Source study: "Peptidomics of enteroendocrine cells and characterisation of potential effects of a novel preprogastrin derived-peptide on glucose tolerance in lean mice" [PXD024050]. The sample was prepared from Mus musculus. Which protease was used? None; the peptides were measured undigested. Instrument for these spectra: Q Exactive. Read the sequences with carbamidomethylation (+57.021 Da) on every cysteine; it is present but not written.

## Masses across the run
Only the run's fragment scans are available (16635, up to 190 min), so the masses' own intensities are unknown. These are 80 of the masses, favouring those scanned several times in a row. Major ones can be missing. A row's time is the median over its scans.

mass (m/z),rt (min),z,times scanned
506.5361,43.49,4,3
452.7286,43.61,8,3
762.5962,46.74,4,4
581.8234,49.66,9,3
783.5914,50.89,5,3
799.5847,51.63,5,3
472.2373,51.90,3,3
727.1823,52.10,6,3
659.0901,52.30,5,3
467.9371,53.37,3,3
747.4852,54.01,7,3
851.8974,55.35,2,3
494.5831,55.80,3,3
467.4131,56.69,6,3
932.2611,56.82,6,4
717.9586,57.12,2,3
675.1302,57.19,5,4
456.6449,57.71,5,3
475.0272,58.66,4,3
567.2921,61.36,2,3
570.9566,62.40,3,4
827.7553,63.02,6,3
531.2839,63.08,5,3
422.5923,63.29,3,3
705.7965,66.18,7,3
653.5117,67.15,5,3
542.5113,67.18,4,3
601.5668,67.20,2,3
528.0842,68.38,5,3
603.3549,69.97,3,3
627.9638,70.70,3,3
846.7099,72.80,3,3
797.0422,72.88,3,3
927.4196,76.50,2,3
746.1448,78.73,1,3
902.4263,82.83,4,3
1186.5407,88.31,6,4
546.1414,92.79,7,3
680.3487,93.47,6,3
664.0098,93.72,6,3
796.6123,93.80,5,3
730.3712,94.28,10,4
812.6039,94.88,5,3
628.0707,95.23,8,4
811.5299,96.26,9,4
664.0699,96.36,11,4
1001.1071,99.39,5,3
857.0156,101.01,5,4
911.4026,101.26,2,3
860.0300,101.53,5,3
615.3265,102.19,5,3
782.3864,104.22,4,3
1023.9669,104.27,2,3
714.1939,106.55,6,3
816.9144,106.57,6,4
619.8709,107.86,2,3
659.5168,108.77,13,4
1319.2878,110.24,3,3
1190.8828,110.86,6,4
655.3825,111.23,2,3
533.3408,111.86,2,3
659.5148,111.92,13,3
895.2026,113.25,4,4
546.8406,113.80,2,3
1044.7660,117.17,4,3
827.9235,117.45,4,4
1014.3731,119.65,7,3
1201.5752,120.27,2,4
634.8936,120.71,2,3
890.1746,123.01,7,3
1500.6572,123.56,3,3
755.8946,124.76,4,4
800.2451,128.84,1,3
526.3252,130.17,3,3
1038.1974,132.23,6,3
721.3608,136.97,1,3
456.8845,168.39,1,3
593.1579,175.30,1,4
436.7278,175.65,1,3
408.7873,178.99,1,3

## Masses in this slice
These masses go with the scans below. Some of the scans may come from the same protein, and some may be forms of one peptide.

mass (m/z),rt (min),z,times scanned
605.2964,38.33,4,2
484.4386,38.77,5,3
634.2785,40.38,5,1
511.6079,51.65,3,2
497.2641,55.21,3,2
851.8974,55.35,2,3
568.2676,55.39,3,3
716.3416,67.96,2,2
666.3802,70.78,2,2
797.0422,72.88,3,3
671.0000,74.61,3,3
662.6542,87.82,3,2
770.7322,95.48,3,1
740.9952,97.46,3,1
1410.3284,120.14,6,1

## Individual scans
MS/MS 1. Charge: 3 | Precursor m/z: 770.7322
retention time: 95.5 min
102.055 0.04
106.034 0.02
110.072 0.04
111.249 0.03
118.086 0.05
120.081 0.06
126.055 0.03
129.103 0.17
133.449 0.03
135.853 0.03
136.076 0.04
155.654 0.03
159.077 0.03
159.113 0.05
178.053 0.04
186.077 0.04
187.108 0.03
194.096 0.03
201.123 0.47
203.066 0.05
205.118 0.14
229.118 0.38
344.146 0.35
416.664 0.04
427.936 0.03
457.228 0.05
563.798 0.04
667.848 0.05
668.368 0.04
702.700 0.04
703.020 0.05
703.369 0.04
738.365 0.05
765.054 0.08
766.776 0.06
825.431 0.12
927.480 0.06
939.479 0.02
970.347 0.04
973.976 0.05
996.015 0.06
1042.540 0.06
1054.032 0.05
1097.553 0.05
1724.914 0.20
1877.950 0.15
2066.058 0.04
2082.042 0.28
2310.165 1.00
Plausible peptides: {"VEDLESVGKGAVHDVKDVLDSV": "90%"}
Peak labels: 2310.165 [parent], 201.123 [a_2], 229.118 [b_2], 344.146 [b_3], 2082.042 [y_20], 1724.914 [y_17], 1877.950 [b_18], 205.118 [y_2], 765.054 [parent-NH3+++], 996.015 [b_19++], 927.480 [y_18++], 118.086 [y_1], 1097.553 [y_21-NH3++], 203.066 [internal DS], 457.228 [b_4], 110.072 [Imm-H], 563.798 [y_10++], 102.055 [Imm-E], 187.108 [y_2-H2O], 939.479 [b_18++]

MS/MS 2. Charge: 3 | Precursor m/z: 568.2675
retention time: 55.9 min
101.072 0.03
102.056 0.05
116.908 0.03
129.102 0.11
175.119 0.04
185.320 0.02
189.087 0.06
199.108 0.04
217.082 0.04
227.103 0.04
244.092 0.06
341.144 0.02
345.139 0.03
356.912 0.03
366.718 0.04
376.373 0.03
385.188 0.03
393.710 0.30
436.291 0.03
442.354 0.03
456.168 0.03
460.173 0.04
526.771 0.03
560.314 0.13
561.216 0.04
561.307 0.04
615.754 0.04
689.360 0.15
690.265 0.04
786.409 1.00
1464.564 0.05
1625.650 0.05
Plausible peptides: {"SEQDTENIPENSLAR": "99%"}
Peak labels: 786.409 [y_7], 393.710 [y_7++], 689.360 [y_6], 560.314 [y_5], 189.087 [a_2], 244.092 [internal QD], 102.056 [Imm-E], 175.119 [y_1], 199.108 [internal PE-CO], 217.082 [b_2], 561.216 [b_5], 460.173 [b_4], 690.265 [b_6], 227.103 [internal PE], 345.139 [b_3], 101.072 [Imm-Q], 341.144 [internal PEN]

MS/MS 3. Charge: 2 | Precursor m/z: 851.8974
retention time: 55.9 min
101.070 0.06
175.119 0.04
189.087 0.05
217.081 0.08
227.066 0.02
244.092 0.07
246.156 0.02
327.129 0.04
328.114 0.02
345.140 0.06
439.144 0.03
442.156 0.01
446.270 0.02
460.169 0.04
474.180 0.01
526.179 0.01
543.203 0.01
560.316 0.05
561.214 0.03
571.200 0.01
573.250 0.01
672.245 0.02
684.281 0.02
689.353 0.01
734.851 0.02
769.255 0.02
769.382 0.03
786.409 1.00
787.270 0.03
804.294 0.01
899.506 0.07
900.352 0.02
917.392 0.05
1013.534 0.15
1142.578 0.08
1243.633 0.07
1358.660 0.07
Same neutral mass as scan 2, in a different charge state and at about the same time. Recurring here: that scan's b_2, b_3, b_4, b_5, y_1, y_5, y_6 and y_7.
Plausible peptides: {"SEQDTENIPENSLAR": "99%"}
Peak labels: 786.409 [y_7], 1013.534 [y_9], 217.081 [b_2], 1142.578 [y_10], 899.506 [y_8], 1243.633 [y_11], 244.092 [internal QD], 1358.660 [y_12], 345.140 [b_3], 101.070 [Imm-Q], 560.316 [y_5], 917.392 [b_8], 189.087 [a_2], 460.169 [b_4], 175.119 [y_1], 327.129 [b_3-H2O], 769.382 [y_7-NH3], 787.270 [b_7-NH3], 561.214 [b_5], 734.851 [y_13-H2O++], 246.156 [y_2], 672.245 [b_6-H2O], 328.114 [b_3-NH3], 900.352 [b_8-NH3], 446.270 [y_4], 442.156 [b_4-H2O], 689.353 [y_6], 804.294 [b_7], 474.180 [internal EQDT], 543.203 [b_5-H2O]

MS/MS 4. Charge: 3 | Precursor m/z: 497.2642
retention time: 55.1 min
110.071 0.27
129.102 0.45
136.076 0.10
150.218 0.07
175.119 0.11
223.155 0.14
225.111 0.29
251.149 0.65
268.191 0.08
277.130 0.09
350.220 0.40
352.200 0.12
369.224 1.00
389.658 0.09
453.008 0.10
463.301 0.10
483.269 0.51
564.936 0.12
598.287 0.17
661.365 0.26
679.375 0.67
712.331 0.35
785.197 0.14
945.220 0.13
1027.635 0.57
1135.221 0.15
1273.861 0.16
Plausible peptides: {"HLVLTDVNDNPPR": "99%"}
Peak labels: 369.224 [y_3], 679.375 [b_6], 251.149 [b_2], 483.269 [y_4], 350.220 [b_3], 712.331 [y_6], 110.071 [Imm-H], 661.365 [b_6-H2O], 598.287 [y_5], 223.155 [a_2], 352.200 [y_3-NH3], 175.119 [y_1], 463.301 [b_4]

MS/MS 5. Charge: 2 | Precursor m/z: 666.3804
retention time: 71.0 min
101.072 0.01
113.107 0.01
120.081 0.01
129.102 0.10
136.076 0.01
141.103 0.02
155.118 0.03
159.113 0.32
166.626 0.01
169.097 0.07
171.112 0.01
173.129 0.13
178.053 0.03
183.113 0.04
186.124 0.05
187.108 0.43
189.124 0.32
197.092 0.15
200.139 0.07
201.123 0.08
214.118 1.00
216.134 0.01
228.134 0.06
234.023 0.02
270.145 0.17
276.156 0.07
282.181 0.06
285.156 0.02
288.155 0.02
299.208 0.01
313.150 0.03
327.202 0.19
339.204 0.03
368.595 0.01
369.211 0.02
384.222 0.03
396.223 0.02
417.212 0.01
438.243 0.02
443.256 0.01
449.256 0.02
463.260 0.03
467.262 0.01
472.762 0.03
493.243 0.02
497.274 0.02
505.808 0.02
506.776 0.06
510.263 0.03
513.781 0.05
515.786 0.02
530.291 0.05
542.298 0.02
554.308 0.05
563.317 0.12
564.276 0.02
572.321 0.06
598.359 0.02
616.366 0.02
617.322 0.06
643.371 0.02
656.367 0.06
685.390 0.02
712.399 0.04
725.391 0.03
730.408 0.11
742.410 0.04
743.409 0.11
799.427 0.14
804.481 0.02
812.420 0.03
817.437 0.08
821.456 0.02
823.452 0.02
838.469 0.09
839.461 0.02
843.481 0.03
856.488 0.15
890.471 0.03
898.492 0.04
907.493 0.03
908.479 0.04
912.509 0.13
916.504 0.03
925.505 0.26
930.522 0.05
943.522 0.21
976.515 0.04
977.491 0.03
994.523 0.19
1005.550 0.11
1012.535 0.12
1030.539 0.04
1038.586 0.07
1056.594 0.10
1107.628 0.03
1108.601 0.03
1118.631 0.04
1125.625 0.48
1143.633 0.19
Plausible peptides: {"VNLGGSKSISISVA": "99%"}
Peak labels: 214.118 [b_2], 1125.625 [b_12-H2O], 187.108 [internal SV], 159.113 [internal SV-CO], 189.124 [y_2], 925.505 [b_10-H2O], 943.522 [b_10], 1143.633 [b_12], 327.202 [b_3], 270.145 [internal SIS-H2O], 856.488 [b_9], 197.092 [b_2-NH3], 173.129 [internal SI-CO], 563.317 [b_12-H2O++], 1005.550 [y_11], 743.409 [b_8], 1056.594 [b_11], 838.469 [b_9-H2O], 201.123 [internal SI], 169.097 [internal SV-H2O], 1038.586 [b_11-H2O], 276.156 [y_3], 200.139 [internal NL-CO], 572.321 [b_12++], 656.367 [b_7], 228.134 [internal NL], 930.522 [y_10-H2O], 186.124 [a_2], 1118.631 [y_12], 183.113 [internal SI-H2O], 725.391 [b_8-H2O], 384.222 [b_4], 463.260 [b_10-H2O++], 510.263 [b_6-H2O], 839.461 [b_9-NH3], 804.481 [y_8], 288.155 [internal SIS], 285.156 [internal NLG], 299.208 [a_3], 216.134 [internal SK], 171.112 [y_2-H2O]

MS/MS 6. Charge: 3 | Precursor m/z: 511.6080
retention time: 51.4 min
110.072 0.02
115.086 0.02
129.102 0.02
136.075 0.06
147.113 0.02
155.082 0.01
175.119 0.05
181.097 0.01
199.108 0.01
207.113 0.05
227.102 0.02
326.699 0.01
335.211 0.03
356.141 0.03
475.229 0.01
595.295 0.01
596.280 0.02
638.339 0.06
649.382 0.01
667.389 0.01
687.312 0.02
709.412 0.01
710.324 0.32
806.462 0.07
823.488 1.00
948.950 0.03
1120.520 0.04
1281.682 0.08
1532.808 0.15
Plausible peptides: {"AYGFRDPGPQLRR": "90%"}
Peak labels: 823.488 [y_7], 710.324 [b_6], 1532.808 [parent], 1281.682 [y_11-NH3], 806.462 [y_7-NH3], 136.075 [Imm-Y], 175.119 [y_1], 207.113 [a_2], 335.211 [y_5++], 155.082 [internal PG], 326.699 [y_5-NH3++], 649.382 [internal PGPQLR], 595.295 [b_5], 709.412 [y_6-NH3]

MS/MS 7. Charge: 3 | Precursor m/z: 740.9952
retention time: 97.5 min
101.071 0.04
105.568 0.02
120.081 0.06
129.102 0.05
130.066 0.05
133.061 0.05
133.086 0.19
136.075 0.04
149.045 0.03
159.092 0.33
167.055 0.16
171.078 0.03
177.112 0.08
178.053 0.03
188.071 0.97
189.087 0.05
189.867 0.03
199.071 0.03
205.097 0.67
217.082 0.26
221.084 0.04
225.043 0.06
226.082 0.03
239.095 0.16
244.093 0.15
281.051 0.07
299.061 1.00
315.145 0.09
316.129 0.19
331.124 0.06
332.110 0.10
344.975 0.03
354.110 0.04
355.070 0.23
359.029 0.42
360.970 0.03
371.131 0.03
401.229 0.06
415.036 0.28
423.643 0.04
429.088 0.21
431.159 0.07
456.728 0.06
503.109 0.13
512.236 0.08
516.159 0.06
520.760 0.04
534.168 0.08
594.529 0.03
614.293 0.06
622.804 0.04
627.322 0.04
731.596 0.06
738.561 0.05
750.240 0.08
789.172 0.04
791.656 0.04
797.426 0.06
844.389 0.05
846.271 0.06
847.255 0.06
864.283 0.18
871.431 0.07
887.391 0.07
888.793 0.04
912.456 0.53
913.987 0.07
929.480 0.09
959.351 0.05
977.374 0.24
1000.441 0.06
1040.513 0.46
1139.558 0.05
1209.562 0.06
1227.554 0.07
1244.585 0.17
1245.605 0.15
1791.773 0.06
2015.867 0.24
Plausible peptides: {"TDDSDSENLPFRPEGLDQW": "99%"}
Peak labels: 205.097 [y_1], 159.092 [Imm-W], 217.082 [b_2], 977.374 [b_9], 316.129 [y_2-NH3], 864.283 [b_8], 1244.585 [y_10], 1245.605 [y_10 M+1], 332.110 [b_3], 315.145 [y_2-H2O], 750.240 [b_7], 512.236 [internal PEGLD], 534.168 [b_5], 1227.554 [y_10-NH3], 431.159 [y_3-NH3], 887.391 [b_16++], 401.229 [internal PFR], 331.124 [internal SEN], 1000.441 [b_18-NH3++], 846.271 [b_8-H2O], 516.159 [b_5-H2O], 120.081 [Imm-F], 614.293 [y_10-NH3++], 847.255 [b_8-NH3], 844.389 [y_7], 189.087 [a_2], 959.351 [b_9-H2O], 622.804 [y_10++], 627.322 [internal PFRPE], 101.071 [Imm-Q], 199.071 [b_2-H2O]

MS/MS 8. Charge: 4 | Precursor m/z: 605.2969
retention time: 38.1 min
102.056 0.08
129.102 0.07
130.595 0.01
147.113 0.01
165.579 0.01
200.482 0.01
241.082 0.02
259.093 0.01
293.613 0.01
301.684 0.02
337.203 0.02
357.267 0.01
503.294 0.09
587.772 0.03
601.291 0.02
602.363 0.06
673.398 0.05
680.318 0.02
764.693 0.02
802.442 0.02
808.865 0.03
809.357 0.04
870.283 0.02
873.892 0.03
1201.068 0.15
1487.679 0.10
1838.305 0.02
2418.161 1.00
Plausible peptides: {"KAKQEEKEEEEEEEAVAREK": "90%"}
Peak labels: 2418.161 [parent], 1487.679 [b_12], 503.294 [y_4], 102.056 [Imm-E], 129.102 [y_1-H2O], 602.363 [y_5], 673.398 [y_6], 809.357 [b_13++ M+1], 808.865 [b_13++], 337.203 [y_6++], 802.442 [y_7], 301.684 [y_5++], 147.113 [y_1]

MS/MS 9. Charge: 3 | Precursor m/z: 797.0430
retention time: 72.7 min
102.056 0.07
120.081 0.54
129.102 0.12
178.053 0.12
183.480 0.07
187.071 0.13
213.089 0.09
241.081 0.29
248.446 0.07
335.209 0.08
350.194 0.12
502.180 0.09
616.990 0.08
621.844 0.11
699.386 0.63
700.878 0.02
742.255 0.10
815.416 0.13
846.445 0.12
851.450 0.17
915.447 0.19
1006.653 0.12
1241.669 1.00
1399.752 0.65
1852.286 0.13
Plausible peptides: {"EEDGEEAMVGTPQGLFPQGGKGR": "90%"}
Peak labels: 1241.669 [y_12], 1399.752 [y_14], 699.386 [y_7], 120.081 [Imm-F], 241.081 [b_2-H2O], 915.447 [y_18++], 187.071 [internal GE], 815.416 [y_16++], 350.194 [y_7++], 846.445 [y_8], 742.255 [b_7-H2O], 102.056 [a_1]

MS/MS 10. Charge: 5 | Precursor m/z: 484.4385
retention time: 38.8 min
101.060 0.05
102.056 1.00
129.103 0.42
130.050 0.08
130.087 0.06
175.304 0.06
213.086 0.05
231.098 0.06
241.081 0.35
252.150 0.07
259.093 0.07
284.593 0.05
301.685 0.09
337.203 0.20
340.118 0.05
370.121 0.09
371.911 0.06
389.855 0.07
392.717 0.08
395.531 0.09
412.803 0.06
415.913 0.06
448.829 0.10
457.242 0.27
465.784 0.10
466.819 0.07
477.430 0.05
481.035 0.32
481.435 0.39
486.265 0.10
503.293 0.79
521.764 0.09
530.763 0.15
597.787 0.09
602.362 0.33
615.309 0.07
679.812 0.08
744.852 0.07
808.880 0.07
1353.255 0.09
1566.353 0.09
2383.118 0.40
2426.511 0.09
Same neutral mass as scan 8, in a different charge state. Shared peaks include scan 8's b_13++, y_4, y_5, y_5++ and y_6++.
Plausible peptides: {"KAKQEEKEEEEEEEAVAREK": "90%"}
Peak labels: 102.056 [Imm-E], 503.293 [y_4], 129.103 [y_1-H2O], 602.362 [y_5], 481.035 [parent-NH3^5], 457.242 [y_8-H2O++], 337.203 [y_6++], 530.763 [y_9++], 486.265 [b_8++], 301.685 [y_5++], 521.764 [y_9-H2O++], 679.812 [b_11++], 392.717 [y_7-H2O++], 615.309 [b_10++], 252.150 [y_4++], 808.880 [b_13++], 130.087 [y_1-NH3]

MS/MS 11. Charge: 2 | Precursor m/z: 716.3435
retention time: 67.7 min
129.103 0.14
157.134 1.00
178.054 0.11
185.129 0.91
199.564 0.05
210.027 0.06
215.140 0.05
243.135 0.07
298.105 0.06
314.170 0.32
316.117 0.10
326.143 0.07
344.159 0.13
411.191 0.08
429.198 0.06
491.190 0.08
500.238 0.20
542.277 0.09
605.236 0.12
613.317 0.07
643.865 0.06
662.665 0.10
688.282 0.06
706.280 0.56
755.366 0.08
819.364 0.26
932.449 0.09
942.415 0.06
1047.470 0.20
Plausible peptides: {"ALEADLLTNM(ox)HTS": "99%"}
Peak labels: 157.134 [a_2], 185.129 [b_2], 706.280 [y_6], 314.170 [b_3], 819.364 [y_7], 500.238 [b_5], 1047.470 [y_9], 344.159 [y_3], 605.236 [y_5], 316.117 [internal EAD], 932.449 [y_8], 491.190 [y_4], 755.366 [y_7-CH4SO], 243.135 [internal LE], 326.143 [y_3-H2O], 613.317 [b_6], 298.105 [internal EAD-H2O], 429.198 [internal LEAD], 215.140 [internal LT]

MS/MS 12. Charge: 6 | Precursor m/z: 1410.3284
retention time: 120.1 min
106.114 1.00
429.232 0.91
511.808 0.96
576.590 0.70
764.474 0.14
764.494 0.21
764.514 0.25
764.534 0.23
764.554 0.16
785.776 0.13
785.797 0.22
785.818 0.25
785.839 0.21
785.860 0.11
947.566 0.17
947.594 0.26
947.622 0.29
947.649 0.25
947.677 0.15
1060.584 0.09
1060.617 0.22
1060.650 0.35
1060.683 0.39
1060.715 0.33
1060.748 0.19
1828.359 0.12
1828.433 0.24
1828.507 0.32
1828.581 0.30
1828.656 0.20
Plausible peptides: unknown

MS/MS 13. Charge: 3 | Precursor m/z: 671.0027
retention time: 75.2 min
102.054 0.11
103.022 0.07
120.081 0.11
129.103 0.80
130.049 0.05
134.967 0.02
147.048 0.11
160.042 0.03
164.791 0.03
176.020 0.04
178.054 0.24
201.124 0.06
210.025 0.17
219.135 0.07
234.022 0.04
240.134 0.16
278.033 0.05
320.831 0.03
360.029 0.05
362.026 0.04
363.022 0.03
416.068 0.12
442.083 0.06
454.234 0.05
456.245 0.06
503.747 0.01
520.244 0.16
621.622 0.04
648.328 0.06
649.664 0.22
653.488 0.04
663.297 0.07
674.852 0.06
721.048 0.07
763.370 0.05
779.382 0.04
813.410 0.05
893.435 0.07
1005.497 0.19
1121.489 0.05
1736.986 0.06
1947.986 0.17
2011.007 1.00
Plausible peptides: {"(ac)-SEKFEVKDLNMKPGM(ox)SL": "75%", "(ac)-SEKFEVKDLNMKP(ox)GMSL": "20%"}
Peak labels (first sequence): 2011.007 [parent], 649.664 [parent-CH4SO+++], 1005.497 [b_8], 520.244 [y_5], 120.081 [Imm-F], 102.054 [a_1], 893.435 [y_8], 219.135 [y_2], 663.297 [b_5], 456.245 [y_5-CH4SO], 648.328 [y_6], 674.852 [y_12++], 201.124 [y_2-H2O], 130.049 [b_1], 779.382 [y_7], 503.747 [y_9++]

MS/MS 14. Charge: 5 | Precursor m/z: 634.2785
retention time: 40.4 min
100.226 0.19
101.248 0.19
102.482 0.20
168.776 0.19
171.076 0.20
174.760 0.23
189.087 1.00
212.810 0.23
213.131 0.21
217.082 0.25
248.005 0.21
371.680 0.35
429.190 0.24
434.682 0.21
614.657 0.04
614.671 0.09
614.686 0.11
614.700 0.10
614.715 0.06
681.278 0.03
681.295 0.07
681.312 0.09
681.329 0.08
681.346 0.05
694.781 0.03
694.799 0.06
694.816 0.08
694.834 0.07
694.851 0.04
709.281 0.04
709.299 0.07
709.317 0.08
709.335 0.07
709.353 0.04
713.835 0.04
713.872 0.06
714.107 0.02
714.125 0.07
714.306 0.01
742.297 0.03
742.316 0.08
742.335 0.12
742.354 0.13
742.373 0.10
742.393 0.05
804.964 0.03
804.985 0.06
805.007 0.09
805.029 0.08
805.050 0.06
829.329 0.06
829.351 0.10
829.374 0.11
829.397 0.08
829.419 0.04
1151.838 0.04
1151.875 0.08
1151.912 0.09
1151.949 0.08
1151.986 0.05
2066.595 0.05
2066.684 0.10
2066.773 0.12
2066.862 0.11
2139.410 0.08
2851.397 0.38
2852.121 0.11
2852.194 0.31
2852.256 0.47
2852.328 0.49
Plausible peptides: unidentified

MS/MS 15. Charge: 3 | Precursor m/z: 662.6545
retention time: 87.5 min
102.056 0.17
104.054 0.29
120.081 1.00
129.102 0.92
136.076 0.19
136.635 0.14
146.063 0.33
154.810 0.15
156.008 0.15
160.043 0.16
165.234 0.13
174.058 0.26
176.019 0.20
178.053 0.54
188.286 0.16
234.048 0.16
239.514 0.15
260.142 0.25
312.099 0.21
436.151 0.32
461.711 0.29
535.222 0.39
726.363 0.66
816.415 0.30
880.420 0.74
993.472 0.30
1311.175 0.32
Plausible peptides: {"(ac)-MDFVMKQALGGATKDM(ox)GK": "90%"}
Peak labels: 120.081 [Imm-F], 129.102 [y_1-H2O], 880.420 [y_9], 726.363 [y_14++], 535.222 [b_4], 146.063 [a_1], 436.151 [b_3], 993.472 [b_8], 816.415 [y_9-CH4SO], 461.711 [b_7++], 104.054 [Imm-M], 174.058 [b_1], 260.142 [internal MK]

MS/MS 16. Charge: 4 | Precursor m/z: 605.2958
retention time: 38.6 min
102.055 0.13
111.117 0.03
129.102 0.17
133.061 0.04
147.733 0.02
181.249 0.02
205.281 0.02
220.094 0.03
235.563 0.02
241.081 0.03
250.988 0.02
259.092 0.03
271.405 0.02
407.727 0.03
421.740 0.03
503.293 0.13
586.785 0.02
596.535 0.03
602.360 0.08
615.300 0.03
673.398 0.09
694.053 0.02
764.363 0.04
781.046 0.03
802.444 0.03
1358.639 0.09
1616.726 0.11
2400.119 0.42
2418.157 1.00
The same neutral mass as scan 10, at another charge and at about the same time. Recurring here: that scan's b_10++, y_4 and y_5.
Plausible peptides: {"KAKQEEKEEEEEEEAVAREK": "90%"}
Peak labels: 2418.157 [parent], 129.102 [y_1-H2O], 503.293 [y_4], 102.055 [Imm-E], 1616.726 [b_13], 1358.639 [b_11], 673.398 [y_6], 602.360 [y_5], 802.444 [y_7], 615.300 [b_10++], 421.740 [b_7++]

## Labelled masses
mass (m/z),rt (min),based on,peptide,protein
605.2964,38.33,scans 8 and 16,KAKQEEKEEEEEEEAVAREK,Chga
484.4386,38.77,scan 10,KAKQEEKEEEEEEEAVAREK,Chga
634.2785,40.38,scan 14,no label,-
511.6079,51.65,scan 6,AYGFRDPGPQLRR,Chga
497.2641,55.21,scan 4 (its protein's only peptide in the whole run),HLVLTDVNDNPPR,Cdh17 (rests on one peptide)
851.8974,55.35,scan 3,SEQDTENIPENSLAR,Sct
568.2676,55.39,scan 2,SEQDTENIPENSLAR,Sct
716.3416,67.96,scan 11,ALEADLLTNM(ox)HTS,Nts
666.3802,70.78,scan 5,VNLGGSKSISISVA,"KRT1 of Homo sapiens (or a close relative), a contaminant"
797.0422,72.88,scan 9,EEDGEEAMVGTPQGLFPQGGKGR,Chga
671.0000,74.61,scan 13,(ac)-SEKFEVKDLNMKPGM(ox)SL (site uncertain),Lgals2
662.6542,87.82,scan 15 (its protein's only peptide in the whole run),(ac)-MDFVMKQALGGATKDM(ox)GK,Cplx2 (rests on one peptide)
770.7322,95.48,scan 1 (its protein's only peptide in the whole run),VEDLESVGKGAVHDVKDVLDSV,"DCD of Homo sapiens, a contaminant (rests on one peptide)"
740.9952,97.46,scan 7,TDDSDSENLPFRPEGLDQW,Pyy
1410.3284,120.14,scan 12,no label,-

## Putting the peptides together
- Scans 6, 8, 9, 10 and 16: 3 peptides of Chromogranin-A (Chga, P26339). These scans cover residues 232-251, 311-333 and 392-404 of its 463 residues.